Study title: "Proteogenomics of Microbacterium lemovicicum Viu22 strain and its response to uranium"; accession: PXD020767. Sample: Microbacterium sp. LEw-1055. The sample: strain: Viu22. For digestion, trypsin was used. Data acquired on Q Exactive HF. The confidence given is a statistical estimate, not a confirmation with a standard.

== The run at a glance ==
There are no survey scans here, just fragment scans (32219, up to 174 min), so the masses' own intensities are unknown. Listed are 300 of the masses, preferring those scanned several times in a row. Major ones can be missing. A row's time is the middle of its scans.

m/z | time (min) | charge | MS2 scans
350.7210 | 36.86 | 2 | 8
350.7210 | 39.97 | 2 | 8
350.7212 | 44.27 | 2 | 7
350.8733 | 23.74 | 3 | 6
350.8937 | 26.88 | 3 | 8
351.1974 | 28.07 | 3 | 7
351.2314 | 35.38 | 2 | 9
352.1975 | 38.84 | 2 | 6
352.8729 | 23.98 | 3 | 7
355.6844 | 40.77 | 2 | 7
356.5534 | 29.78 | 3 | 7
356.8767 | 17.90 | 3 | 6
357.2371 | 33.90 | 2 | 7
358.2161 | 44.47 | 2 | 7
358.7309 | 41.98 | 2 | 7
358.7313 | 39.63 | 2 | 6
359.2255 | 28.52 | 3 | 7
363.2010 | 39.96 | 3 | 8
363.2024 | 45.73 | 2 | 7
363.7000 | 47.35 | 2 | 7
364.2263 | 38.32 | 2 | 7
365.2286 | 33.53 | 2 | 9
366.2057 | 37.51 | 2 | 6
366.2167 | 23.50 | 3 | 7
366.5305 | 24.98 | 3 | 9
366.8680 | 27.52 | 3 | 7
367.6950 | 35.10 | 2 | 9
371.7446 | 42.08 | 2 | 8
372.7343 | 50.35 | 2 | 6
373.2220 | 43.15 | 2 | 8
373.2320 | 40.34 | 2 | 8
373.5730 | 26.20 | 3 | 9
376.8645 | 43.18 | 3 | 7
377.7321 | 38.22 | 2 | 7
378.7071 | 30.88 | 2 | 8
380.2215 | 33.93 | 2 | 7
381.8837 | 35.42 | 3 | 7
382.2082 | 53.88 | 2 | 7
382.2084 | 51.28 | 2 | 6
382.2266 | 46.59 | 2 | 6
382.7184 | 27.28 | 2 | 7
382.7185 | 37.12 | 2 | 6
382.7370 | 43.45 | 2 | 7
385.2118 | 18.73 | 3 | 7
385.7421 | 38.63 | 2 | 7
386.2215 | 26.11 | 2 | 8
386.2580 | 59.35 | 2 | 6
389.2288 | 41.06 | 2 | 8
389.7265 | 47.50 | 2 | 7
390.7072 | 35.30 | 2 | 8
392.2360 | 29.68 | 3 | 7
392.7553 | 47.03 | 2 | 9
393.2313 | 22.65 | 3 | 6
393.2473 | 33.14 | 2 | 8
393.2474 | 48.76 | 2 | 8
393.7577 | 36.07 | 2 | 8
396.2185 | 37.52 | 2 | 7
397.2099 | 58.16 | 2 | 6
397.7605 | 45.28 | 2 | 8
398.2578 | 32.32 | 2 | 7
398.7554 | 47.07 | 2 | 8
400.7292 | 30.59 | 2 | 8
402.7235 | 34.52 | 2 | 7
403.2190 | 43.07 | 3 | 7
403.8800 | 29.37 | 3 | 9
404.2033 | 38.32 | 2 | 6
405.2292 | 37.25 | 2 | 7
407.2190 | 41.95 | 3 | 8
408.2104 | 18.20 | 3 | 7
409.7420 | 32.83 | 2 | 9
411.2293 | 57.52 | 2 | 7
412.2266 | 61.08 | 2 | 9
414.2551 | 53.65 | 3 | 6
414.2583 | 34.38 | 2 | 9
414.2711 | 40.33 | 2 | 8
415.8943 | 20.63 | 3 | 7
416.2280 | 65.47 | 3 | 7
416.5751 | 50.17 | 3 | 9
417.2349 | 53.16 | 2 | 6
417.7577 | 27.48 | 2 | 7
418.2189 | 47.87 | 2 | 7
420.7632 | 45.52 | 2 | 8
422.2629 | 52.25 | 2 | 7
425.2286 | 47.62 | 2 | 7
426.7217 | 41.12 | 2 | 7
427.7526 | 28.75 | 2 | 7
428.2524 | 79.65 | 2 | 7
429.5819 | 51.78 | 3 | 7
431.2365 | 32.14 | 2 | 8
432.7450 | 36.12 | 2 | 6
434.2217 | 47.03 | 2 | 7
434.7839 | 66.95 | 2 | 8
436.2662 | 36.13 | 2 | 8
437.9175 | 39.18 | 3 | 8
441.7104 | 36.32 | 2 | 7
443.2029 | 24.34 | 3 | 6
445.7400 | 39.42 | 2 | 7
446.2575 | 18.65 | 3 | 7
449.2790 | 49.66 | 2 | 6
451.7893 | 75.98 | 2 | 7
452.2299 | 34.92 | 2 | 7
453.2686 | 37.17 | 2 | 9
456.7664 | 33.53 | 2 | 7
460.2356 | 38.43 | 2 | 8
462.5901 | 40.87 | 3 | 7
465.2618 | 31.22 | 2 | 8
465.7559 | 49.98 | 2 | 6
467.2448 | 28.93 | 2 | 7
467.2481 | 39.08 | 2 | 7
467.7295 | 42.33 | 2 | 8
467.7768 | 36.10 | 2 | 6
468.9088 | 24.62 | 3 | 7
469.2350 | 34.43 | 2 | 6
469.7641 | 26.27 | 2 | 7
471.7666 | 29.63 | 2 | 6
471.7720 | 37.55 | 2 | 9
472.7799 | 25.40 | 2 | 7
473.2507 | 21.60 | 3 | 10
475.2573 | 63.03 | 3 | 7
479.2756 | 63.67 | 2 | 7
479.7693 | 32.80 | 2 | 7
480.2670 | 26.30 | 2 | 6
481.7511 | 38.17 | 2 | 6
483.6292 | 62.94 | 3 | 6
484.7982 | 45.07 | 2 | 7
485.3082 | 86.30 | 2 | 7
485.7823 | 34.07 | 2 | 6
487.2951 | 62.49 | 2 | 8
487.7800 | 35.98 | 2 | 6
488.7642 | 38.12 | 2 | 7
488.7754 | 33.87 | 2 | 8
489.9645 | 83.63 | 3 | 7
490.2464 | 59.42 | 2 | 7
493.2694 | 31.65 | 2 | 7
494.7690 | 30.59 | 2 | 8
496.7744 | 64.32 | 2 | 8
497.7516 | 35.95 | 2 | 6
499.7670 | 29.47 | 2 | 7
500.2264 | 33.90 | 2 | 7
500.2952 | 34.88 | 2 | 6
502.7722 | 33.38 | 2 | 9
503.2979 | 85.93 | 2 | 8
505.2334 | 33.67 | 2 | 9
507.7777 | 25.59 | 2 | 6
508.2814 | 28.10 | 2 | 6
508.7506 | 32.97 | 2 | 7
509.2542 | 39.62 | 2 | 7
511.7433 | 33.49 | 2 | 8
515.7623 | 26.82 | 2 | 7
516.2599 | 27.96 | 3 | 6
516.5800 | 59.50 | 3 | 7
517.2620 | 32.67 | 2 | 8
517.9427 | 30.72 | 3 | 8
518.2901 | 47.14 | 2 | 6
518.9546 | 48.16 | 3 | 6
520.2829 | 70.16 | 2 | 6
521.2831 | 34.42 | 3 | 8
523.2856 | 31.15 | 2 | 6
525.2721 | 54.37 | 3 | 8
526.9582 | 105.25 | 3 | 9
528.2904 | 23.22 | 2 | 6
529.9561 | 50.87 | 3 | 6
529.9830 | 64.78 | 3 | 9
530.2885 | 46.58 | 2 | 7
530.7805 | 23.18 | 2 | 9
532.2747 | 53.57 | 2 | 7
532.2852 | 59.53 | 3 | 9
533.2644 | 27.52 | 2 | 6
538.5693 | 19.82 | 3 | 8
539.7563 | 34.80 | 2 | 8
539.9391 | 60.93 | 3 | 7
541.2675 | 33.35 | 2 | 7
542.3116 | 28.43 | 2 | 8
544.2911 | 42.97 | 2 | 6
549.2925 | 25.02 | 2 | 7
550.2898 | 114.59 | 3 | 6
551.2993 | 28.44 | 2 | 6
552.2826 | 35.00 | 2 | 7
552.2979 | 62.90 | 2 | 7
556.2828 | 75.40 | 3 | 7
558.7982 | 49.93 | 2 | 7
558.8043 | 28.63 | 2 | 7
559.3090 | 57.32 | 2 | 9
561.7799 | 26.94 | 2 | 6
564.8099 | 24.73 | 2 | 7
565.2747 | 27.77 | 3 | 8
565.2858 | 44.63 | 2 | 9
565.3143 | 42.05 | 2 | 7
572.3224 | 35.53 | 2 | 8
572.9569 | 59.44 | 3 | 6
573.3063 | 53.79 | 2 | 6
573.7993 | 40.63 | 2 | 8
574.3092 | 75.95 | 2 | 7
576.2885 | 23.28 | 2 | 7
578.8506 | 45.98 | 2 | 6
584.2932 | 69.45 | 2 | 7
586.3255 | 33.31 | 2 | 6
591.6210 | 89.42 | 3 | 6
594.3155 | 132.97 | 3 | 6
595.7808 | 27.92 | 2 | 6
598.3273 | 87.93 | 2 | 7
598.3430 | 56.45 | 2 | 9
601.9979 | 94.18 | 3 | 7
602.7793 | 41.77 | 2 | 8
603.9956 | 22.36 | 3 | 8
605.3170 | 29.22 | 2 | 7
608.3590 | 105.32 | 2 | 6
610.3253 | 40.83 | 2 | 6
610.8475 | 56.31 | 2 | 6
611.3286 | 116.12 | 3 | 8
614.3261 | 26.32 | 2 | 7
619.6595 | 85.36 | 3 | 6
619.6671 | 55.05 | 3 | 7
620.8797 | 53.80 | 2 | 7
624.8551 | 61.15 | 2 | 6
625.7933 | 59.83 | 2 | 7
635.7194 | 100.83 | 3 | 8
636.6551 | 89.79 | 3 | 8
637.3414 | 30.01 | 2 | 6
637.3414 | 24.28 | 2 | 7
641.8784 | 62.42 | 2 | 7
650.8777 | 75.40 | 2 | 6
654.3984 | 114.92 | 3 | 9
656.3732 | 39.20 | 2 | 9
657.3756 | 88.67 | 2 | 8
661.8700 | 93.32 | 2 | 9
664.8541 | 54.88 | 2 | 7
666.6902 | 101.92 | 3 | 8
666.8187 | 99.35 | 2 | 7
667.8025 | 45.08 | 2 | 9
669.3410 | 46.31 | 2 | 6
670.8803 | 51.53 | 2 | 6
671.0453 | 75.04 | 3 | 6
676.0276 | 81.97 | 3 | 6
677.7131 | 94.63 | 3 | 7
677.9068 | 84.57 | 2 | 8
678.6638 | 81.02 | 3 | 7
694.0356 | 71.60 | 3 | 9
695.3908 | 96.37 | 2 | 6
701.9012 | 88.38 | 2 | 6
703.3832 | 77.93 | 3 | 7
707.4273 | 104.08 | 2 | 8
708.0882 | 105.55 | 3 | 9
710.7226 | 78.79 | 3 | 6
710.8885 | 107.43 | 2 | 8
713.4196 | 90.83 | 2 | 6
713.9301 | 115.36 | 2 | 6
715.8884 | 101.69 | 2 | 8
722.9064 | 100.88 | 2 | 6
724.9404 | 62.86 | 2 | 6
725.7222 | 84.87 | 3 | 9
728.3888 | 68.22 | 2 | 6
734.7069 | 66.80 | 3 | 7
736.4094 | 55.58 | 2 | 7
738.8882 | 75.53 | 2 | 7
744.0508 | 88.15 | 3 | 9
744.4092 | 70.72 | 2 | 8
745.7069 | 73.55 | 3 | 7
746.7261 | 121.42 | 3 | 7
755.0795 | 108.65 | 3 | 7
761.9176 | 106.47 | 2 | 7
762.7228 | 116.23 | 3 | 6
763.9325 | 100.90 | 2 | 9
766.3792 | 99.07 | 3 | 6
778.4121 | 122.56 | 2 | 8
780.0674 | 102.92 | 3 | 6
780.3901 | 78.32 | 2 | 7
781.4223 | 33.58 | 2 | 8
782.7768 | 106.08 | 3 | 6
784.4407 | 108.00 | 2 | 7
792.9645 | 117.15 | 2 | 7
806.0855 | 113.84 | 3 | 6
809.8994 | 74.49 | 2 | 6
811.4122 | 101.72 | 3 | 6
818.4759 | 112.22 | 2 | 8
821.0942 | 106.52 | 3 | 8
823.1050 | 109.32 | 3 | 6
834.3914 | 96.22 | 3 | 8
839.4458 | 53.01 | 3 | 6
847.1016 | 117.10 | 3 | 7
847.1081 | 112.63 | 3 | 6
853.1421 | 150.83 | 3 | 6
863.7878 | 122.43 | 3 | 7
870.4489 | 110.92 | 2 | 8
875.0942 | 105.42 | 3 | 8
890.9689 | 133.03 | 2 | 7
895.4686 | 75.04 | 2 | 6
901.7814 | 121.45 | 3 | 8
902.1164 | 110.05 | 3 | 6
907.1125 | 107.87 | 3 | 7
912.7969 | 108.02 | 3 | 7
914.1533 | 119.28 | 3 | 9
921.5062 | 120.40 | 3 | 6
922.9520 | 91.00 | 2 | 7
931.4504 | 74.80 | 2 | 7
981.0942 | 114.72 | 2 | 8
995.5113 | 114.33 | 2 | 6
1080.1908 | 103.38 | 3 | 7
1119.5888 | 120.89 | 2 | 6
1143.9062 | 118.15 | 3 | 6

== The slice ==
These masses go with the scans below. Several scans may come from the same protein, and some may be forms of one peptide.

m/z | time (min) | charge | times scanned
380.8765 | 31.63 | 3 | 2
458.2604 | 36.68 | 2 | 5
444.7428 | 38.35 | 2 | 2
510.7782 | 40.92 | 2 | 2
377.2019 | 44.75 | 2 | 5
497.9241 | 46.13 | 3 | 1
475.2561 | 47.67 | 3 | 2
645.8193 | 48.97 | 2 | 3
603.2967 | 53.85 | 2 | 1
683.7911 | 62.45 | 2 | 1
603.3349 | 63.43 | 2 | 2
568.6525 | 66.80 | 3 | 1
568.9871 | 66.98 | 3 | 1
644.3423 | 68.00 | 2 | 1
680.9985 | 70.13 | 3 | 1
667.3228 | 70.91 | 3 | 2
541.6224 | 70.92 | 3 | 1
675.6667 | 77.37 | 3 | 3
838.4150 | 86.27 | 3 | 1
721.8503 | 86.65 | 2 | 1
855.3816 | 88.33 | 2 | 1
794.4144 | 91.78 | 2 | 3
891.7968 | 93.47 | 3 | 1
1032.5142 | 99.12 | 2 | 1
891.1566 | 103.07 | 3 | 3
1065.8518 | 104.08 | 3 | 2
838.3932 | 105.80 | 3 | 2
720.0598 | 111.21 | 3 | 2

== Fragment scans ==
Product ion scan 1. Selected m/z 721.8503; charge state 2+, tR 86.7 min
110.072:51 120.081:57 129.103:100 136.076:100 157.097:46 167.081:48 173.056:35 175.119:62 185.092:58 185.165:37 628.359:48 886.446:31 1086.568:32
Fragment matches: y(1) 175.119; y(5) 628.359; b(2) 173.056; y(9) 1086.568; y(7) 886.446
Potential peptides: {"DGSPSLEEWPGLR": "probable, 90%"}

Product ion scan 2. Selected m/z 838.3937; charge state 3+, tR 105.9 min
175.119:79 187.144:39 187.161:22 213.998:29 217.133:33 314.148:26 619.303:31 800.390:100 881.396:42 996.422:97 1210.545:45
Fragment matches: b(7) 800.390; y(8) 996.422; y(1) 175.119; y(10) 1210.545; y(7) 881.396; y(5) 619.303
Potential peptides: {"RQDEIGTPFC[Carbamidomethyl]VTIDFDSLEDR": "probable, 90%"}

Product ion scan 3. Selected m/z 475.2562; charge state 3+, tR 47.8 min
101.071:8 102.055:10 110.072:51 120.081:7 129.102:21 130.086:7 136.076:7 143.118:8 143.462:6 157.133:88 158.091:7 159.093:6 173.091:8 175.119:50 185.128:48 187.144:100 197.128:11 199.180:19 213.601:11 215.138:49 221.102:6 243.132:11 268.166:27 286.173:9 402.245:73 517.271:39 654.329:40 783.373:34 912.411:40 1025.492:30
Fragment matches: internal TL-CO 187.144; a(2) 157.133; y(4) 402.245; immonium H 110.072; y(1) 175.119; internal TL 215.138; b(2) 185.128; y(8) 912.411; y(6) 654.329; y(5) 517.271; y(7) 783.373; y(9) 1025.492; b(3)-H2O 268.166; internal TL-H2O 197.128; internal LE 243.132; immonium E 102.055; b(3) 286.173; internal AT 173.091; y(1)-NH3 158.091
Potential peptides: {"LATLLEEHDGAVR": "confident, 99%"}

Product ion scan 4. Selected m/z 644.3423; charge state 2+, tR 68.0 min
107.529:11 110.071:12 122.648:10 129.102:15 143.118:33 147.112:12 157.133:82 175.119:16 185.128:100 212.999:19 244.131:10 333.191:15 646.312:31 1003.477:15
Fragment matches: b(2) 185.128; a(2) 157.133; y(5) 646.312; y(1)-H2O 129.102; y(9) 1003.477; y(2) 333.191; y(1) 147.112; internal VSG 244.131
Potential peptides: {"IAVSGVNPTDWK isolated at M+1": "probable, 90%"}

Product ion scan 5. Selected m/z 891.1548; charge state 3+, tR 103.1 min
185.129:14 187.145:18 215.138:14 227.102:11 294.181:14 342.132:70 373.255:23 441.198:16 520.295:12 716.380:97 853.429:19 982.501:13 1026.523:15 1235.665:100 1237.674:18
Fragment matches: y(11) 1235.665; y(6) 716.380; internal PED 342.132; y(3) 373.255; y(7) 853.429; internal TI-CO 187.145; internal PEDV 441.198; b(2) 185.129; internal TI 215.138; b(9) 982.501; internal PE 227.102
Potential peptides: {"ALPEDVKQTIDLLPLTAHPMDVVR": "probable, 90%"}

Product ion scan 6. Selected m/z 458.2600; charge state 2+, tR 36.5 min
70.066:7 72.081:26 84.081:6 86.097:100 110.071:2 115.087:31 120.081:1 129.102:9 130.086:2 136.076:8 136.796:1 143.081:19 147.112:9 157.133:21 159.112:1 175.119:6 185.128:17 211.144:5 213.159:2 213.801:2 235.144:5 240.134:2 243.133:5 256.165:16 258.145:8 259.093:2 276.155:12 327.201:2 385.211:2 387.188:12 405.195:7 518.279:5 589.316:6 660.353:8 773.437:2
Fragment matches: immonium L/I 86.097; a(2) 115.087; internal AL-CO 157.133; b(2) 143.081; internal AL 185.128; b(3) 256.165; y(3)-H2O 387.188; y(2) 276.155; y(1)-H2O 129.102; y(1) 147.112; y(6) 660.353; y(2)-H2O 258.145; y(3) 405.195; y(5) 589.316; immonium K-NH3 84.081; internal IE 243.133; y(4) 518.279; internal EE 259.093; y(1)-NH3 130.086; b(4) 327.201; y(7) 773.437
Potential peptides: {"AALAAIEEK": "probable, 95%", "AALAALEEK": "unlikely, 5%"}
I/L variants: identical fragment masses.

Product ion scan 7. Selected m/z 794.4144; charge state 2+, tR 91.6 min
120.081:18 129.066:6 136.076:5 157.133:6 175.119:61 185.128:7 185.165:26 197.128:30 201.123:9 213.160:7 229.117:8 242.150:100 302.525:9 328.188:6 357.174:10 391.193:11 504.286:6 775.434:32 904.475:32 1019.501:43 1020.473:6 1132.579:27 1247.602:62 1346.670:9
Fragment matches: b(3) 242.150; y(11) 1247.602; y(1) 175.119; y(9) 1019.501; y(8) 904.475; y(7) 775.434; y(10) 1132.579; internal LV-CO 185.165; y(3) 391.193; y(12) 1346.670; internal DL-CO 201.123; internal DL 229.117; internal LV 213.160; internal AL 185.128; b(2) 129.066; internal LVD 328.188; y(4) 504.286; internal AL-CO 157.133
Potential peptides: {"GALVDLDEGTLLTDR": "confident, 99%"}

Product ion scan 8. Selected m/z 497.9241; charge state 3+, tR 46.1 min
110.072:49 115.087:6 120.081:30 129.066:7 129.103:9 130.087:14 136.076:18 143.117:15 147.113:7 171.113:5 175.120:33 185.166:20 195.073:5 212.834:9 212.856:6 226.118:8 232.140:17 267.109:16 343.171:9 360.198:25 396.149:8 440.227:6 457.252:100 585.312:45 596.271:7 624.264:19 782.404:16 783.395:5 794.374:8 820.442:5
Fragment matches: y(4) 457.252; immonium H 110.072; y(6) 585.312; y(1) 175.120; y(3) 360.198; b(5) 624.264; y(2) 232.140; internal EH 267.109; internal IG-CO 143.117; y(3)-NH3 343.171; b(7) 794.374; internal PQ 226.118; internal GA 129.066; a(5) 596.271; y(4)-NH3 440.227; internal IG 171.113
Potential peptides: {"LDEHEIGLGAPQGR": "confident, 99%"}

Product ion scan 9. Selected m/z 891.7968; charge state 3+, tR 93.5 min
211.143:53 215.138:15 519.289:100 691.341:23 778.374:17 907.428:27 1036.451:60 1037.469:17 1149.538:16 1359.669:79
Fragment matches: y(5) 519.289; y(13) 1359.669; y(10) 1036.451; internal PL 211.143; y(9) 907.428; y(7) 691.341; y(8) 778.374; y(11) 1149.538; internal TL 215.138
Potential peptides: {"KWLETAGVNTLTPLIEESGDGTVSR": "probable, 90%"}

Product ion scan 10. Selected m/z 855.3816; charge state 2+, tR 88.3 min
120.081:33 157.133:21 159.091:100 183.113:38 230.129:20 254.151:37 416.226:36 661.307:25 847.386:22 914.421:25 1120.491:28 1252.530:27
Fragment matches: immonium W 159.091; b(2)-H2O 183.113; b(3)-H2O 254.151; y(4) 416.226; y(10) 1120.491; y(6) 661.307; y(8) 847.386
Potential peptides: {"VTAWMC[Carbamidomethyl]IADNMPSGR isolated at M+1": "probable, 90%"}

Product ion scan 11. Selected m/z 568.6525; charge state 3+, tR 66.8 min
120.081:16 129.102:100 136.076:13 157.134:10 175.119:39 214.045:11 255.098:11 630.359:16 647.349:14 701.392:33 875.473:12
Fragment matches: y(1) 175.119; y(7) 701.392; y(6) 630.359; immonium F 120.081; b(5) 647.349; b(7) 875.473
Potential peptides: {"FRTELVEKAEALAAR": "probable, 90%"}

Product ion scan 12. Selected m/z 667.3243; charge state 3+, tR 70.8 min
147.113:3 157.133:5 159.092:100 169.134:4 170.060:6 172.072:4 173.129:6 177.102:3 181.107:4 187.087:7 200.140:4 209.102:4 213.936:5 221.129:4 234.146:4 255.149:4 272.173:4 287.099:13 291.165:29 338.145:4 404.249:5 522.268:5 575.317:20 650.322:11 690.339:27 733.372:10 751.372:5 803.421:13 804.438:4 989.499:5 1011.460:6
Fragment matches: immonium W 159.092; y(3) 291.165; y(7) 690.339; y(6) 575.317; internal DGN 287.099; y(8) 803.421; b(7) 650.322; b(8)-H2O 733.372; b(10) 1011.460; b(8) 751.372; y(4) 404.249; b(5) 522.268; a(2) 157.133; y(9) 989.499; internal AHE 338.145; y(2) 234.146; internal AH 209.102; internal GN 172.072; internal AH-CO 181.107; y(1) 147.113
Potential peptides: {"AIAHEGATMEWIDGNIGSK": "confident, 99%"}

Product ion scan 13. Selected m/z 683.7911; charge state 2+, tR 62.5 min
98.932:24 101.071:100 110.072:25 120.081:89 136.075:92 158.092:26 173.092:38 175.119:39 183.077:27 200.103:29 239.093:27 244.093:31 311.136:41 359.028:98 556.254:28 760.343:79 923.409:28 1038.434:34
Fragment matches: immonium Q 101.071; immonium Y 136.075; immonium F 120.081; y(6) 760.343; b(3)-H2O 311.136; y(1) 175.119; a(2) 173.092; y(8) 1038.434; internal QD 244.093; internal AQ 200.103; y(7) 923.409; y(4) 556.254; b(2)-H2O 183.077; y(1)-NH3 158.092
Potential peptides: {"EAQDYGFMYSR": "confident, 99%"}

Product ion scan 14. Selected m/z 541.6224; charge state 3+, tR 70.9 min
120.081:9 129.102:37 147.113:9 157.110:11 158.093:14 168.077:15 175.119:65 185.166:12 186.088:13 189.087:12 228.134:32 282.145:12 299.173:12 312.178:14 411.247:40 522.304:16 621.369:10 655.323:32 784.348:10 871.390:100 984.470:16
Fragment matches: y(7) 871.390; y(1) 175.119; y(3) 411.247; y(5) 655.323; internal AGV 228.134; y(8) 984.470; b(6)-H2O 522.304; b(2)-H2O 168.077; y(2) 312.178; a(2) 158.093; b(2) 186.088; b(3) 299.173; b(3)-NH3 282.145; y(1)-H2O 157.110; b(7)-H2O 621.369
Potential peptides: {"QGLLAGVISEEDVHR": "confident, 99%"}

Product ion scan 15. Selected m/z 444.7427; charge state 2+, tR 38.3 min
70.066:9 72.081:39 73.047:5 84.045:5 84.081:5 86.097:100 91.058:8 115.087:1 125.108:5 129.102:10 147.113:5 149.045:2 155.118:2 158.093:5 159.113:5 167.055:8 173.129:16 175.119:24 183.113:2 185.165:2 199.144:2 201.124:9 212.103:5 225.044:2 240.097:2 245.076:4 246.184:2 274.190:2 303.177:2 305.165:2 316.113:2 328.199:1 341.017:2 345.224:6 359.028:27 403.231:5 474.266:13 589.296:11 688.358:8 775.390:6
Fragment matches: immonium L/I 86.097; immonium V 72.081; y(1) 175.119; a(2) 173.129; y(4) 474.266; y(5) 589.296; b(2) 201.124; y(6) 688.358; y(3) 345.224; y(7) 775.390; y(1)-NH3 158.093; immonium E-H2O 84.045; internal DE 245.076; internal DEA 316.113; y(2) 274.190; b(2)-H2O 183.113; y(3)-NH3 328.199
Potential peptides: {"LSVDEAVR": "confident, 99%"}

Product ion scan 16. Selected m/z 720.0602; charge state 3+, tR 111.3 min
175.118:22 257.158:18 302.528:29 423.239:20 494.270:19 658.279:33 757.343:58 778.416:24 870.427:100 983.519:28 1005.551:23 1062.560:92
Fragment matches: b(8) 870.427; y(11) 1062.560; b(7) 757.343; b(6) 658.279; b(9) 983.519; y(7) 778.416; y(10) 1005.551; y(1) 175.118; y(3) 423.239; y(4) 494.270
Potential peptides: {"DRGDVDVLIIGGGINGLATFR": "confident, 99%"}

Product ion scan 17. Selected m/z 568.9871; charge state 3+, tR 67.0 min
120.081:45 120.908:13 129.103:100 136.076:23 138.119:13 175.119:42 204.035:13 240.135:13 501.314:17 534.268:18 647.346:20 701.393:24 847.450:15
Fragment matches: immonium F 120.081; y(1) 175.119; y(7) 701.393; b(5) 647.346; b(4) 534.268; y(5) 501.314
Potential peptides: {"FRTELVEKAEALAAR isolated at M+1": "probable, 90%"}

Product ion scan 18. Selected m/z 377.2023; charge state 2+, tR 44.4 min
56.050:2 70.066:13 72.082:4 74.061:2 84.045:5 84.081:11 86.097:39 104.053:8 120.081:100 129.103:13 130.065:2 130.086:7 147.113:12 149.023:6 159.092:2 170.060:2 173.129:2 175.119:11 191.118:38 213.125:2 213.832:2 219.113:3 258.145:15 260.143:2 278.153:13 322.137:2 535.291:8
Fragment matches: immonium F 120.081; immonium L/I 86.097; a(2) 191.118; internal SGL 258.145; y(1)-H2O 129.103; y(2) 278.153; y(1) 147.113; immonium K-NH3 84.081; y(5) 535.291; immonium M 104.053; y(1)-NH3 130.086; b(2) 219.113; y(2)-H2O 260.143
Potential peptides: {"AFSGLMK": "probable, 95%"}

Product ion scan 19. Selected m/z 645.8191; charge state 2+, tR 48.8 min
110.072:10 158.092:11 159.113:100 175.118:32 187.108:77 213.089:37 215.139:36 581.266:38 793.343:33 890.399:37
Fragment matches: a(2) 159.113; b(2) 187.108; y(5) 581.266; y(8) 890.399; internal IT 215.139; y(7) 793.343; y(1) 175.118; y(1)-NH3 158.092
Potential peptides: {"SVITPPDAGYDR": "probable, 90%"}

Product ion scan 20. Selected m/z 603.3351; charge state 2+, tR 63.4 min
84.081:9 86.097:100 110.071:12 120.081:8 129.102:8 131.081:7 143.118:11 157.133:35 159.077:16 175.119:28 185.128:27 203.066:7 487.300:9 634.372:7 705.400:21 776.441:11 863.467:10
Fragment matches: immonium L/I 86.097; a(2) 157.133; y(1) 175.119; b(2) 185.128; y(7) 705.400; internal AS 159.077; y(8) 776.441; y(9) 863.467; y(5) 487.300; immonium F 120.081; y(6) 634.372; internal AS-CO 131.081
Potential peptides: {"LASASAAFAGIAR": "confident, 99%"}

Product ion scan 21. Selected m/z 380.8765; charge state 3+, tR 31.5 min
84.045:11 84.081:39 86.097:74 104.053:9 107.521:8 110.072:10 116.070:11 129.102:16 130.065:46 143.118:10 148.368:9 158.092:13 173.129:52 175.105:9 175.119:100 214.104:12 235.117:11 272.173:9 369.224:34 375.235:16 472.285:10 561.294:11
Fragment matches: nothing assigned
Potential peptides: unassigned

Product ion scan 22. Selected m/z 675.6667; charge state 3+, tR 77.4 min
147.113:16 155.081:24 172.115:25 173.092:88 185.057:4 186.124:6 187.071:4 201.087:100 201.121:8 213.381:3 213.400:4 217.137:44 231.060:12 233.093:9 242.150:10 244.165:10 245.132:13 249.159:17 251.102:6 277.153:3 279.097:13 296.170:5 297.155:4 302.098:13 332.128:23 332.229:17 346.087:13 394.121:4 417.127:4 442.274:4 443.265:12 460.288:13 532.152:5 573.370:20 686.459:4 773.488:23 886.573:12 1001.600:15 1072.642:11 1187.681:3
Fragment matches: b(2) 201.087; a(2) 173.092; internal ML-CO 217.137; b(3) 332.128; y(7) 773.488; y(5) 573.370; internal LY-CO 249.159; y(3) 332.229; y(1) 147.113; y(9) 1001.600; internal ML 245.132; y(4) 460.288; internal DDA 302.098; internal DDD 346.087; internal YD 279.097; internal DD 231.060; y(4)-NH3 443.265; y(8) 886.573; y(10) 1072.642; internal IQ 242.150; internal YD-CO 251.102; internal GK 186.124; internal DDDA 417.127; y(6) 686.459; internal DA 187.071; internal LY 277.153
Potential peptides: {"AEMLYDDDADLSIIQGKK": "confident, 99%"}

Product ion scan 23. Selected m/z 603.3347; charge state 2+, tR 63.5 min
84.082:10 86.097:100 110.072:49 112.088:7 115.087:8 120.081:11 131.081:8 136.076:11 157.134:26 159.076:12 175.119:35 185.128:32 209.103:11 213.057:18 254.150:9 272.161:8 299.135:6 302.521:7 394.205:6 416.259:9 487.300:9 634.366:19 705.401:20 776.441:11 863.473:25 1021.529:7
The same precursor as scan 20 and at about the same time. The peaks in common include that scan's b(2), y(1), y(5), y(6), y(7), y(8) and y(9).
Fragment matches: immonium L/I 86.097; y(1) 175.119; b(2) 185.128; a(2) 157.134; y(9) 863.473; y(7) 705.401; y(6) 634.366; internal AS 159.076; y(8) 776.441; immonium F 120.081; y(5) 487.300; b(3)-H2O 254.150; y(4) 416.259; internal AS-CO 131.081; b(3) 272.161; y(11) 1021.529; immonium R-NH3 112.088
Potential peptides: {"LASASAAFAGIAR": "confident, 99%"}

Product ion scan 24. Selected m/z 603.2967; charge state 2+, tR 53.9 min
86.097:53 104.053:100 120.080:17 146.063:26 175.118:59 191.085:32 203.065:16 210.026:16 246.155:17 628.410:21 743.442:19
Fragment matches: immonium M 104.053; y(1) 175.118; immonium L/I 86.097; a(2) 191.085; y(6) 628.410; y(7) 743.442; y(2) 246.155; internal SD 203.065
Potential peptides: {"MSDEDGLIVAR": "likely, 80%"}

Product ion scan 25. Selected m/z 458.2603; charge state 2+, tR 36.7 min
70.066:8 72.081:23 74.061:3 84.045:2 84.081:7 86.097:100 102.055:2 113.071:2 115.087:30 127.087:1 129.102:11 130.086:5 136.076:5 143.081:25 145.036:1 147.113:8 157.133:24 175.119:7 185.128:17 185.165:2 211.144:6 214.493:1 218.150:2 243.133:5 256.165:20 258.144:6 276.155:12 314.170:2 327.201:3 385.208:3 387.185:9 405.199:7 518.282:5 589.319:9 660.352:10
Same precursor as scan 6 and at about the same time. The peaks in common include that scan's b(3), b(4), y(1), y(2), y(3), y(4), y(5) and y(6).
Fragment matches: immonium L/I 86.097; a(2) 115.087; b(2) 143.081; internal AL-CO 157.133; b(3) 256.165; internal AL 185.128; y(2) 276.155; y(1)-H2O 129.102; y(6) 660.352; y(3)-H2O 387.185; y(5) 589.319; y(1) 147.113; y(3) 405.199; immonium K-NH3 84.081; y(2)-H2O 258.144; internal IE 243.133; y(1)-NH3 130.086; y(4) 518.282; b(4) 327.201; internal AAIE 385.208; immonium E 102.055; internal AIE 314.170; immonium E-H2O 84.045
Potential peptides: {"AALAAIEEK": "probable, 95%", "AALAALEEK": "unlikely, 5%"}
I/L variants: identical fragment masses.

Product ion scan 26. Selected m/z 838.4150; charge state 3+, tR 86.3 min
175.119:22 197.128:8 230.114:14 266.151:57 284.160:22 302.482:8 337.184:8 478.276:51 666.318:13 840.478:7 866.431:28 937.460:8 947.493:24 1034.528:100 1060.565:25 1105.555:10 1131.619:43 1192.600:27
Fragment matches: nothing assigned
Potential peptides: unassigned

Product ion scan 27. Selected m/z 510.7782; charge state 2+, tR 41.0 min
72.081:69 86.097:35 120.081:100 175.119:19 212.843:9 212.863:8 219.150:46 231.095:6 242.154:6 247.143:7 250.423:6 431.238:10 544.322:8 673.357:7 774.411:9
Fragment matches: immonium F 120.081; immonium V 72.081; a(2) 219.150; immonium L/I 86.097; y(1) 175.119; y(4) 431.238; y(7) 774.411; y(5) 544.322; b(2) 247.143; y(6) 673.357; internal TE 231.095
Potential peptides: {"VFTELQAGR": "possible, 50%", "VFTEIQAGR": "possible, 50%"}
I/L variants: identical fragment masses.

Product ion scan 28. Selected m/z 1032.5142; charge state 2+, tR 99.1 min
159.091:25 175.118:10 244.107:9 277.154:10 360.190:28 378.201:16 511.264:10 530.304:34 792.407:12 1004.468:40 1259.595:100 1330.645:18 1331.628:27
Fragment matches: y(11) 1259.595; y(8) 1004.468; y(4) 530.304; b(3)-H2O 360.190; immonium W 159.091; y(12) 1330.645; b(3) 378.201; y(6) 792.407; b(2) 277.154; y(1) 175.118; internal GW 244.107
Potential peptides: {"LYTLGWAPGTPDFDQVQR": "probable, 90%"}

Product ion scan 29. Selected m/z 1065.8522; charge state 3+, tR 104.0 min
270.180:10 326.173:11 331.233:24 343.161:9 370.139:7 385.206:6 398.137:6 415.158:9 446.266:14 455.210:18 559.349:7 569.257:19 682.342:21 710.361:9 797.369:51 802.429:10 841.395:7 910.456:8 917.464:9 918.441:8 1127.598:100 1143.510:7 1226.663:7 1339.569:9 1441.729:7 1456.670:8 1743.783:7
Fragment matches: y(10) 1127.598; y(3) 331.233; internal PLDENI 682.342; internal PLDEN 569.257; internal PLDE 455.210; y(4) 446.266; internal PLD 326.173; y(7) 802.429; b(3) 270.180; b(8) 710.361; internal NID 343.161; y(8) 917.464; y(14) 1441.729; y(11) 1226.663; y(5) 559.349; b(4) 385.206
Potential peptides: {"VVADGGNPIFQSHMWDGSAVPLDENIDIAK": "probable, 90%"}

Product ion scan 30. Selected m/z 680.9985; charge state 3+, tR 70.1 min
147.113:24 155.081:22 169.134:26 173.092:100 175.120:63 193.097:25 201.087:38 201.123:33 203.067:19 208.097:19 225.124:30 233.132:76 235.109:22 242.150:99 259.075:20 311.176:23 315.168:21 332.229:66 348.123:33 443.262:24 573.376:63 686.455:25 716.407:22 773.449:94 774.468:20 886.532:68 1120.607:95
Against scan 22, this peptide measures about 16.00 Da heavier. Recurring here: scan 22's b(2), y(1), y(3), y(5) and y(6). Shifted by that mass: scan 22's b(3) to 348.123.
Fragment matches: a(2) 173.092; y(3) 332.229; y(5) 573.376; b(2) 201.087; b(3) 348.123; y(6) 686.455; y(4)-NH3 443.262; y(1) 147.113
Potential peptides: {"AEM[Oxidation]LYDDDADLSIIQGKK": "probable, 90%"}

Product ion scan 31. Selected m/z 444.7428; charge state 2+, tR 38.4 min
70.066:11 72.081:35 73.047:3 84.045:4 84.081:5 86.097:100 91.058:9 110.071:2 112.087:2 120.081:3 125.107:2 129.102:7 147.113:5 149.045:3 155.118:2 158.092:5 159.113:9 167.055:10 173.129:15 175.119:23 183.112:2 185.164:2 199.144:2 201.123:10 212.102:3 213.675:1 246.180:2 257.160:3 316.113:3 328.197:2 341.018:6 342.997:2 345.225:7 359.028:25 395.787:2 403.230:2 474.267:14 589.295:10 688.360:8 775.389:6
Same precursor as scan 15 and at about the same time. Shared peaks include scan 15's b(2), y(1), y(3), y(4), y(5), y(6) and y(7).
Fragment matches: immonium L/I 86.097; immonium V 72.081; y(1) 175.119; a(2) 173.129; y(4) 474.267; y(5) 589.295; b(2) 201.123; y(6) 688.360; y(3) 345.225; y(7) 775.389; y(1)-NH3 158.092; immonium E-H2O 84.045; internal DEA 316.113; y(2)-NH3 257.160; b(2)-H2O 183.112; immonium R-NH3 112.087; y(3)-NH3 328.197
Potential peptides: {"LSVDEAVR": "confident, 99%"}

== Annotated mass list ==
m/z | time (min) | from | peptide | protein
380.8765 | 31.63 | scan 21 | unknown | -
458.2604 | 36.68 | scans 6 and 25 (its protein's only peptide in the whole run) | AALAAIEEK | DUF3618 domain-containing protein (A0A147F4D2) (rests on one peptide)
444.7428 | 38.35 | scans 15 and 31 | LSVDEAVR | -
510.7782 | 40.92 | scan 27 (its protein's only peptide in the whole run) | VFTELQAGR (I or L uncertain) | ABC transporter substrate-binding protein (A0A2T7WG14) (rests on one peptide)
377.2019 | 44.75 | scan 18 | AFSGLMK | -
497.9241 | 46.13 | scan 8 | LDEHEIGLGAPQGR | -
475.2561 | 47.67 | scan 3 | LATLLEEHDGAVR | -
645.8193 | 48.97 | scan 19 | SVITPPDAGYDR | -
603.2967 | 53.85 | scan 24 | MSDEDGLIVAR (uncertain) | -
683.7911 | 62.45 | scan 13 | EAQDYGFMYSR | -
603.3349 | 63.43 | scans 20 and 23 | LASASAAFAGIAR | -
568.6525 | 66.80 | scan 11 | FRTELVEKAEALAAR | -
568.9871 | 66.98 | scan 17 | FRTELVEKAEALAAR isolated at M+1 | -
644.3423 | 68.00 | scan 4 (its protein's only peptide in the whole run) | IAVSGVNPTDWK isolated at M+1 | NADPH:quinone reductase (A0A147F2L2) (rests on one peptide)
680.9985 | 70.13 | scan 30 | AEM[Oxidation]LYDDDADLSIIQGKK | -
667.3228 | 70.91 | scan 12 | AIAHEGATMEWIDGNIGSK | -
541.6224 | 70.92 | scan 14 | QGLLAGVISEEDVHR | -
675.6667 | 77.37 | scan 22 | AEMLYDDDADLSIIQGKK | -
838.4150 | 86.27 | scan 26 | unknown | -
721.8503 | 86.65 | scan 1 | DGSPSLEEWPGLR | -
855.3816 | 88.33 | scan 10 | VTAWMC[Carbamidomethyl]IADNMPSGR isolated at M+1 | -
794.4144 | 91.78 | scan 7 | GALVDLDEGTLLTDR | -
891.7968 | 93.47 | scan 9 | KWLETAGVNTLTPLIEESGDGTVSR | -
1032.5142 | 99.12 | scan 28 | LYTLGWAPGTPDFDQVQR | -
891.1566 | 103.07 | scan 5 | ALPEDVKQTIDLLPLTAHPMDVVR | -
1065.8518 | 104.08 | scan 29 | VVADGGNPIFQSHMWDGSAVPLDENIDIAK | -
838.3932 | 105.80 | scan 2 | RQDEIGTPFC[Carbamidomethyl]VTIDFDSLEDR | -
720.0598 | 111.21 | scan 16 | DRGDVDVLIIGGGINGLATFR | -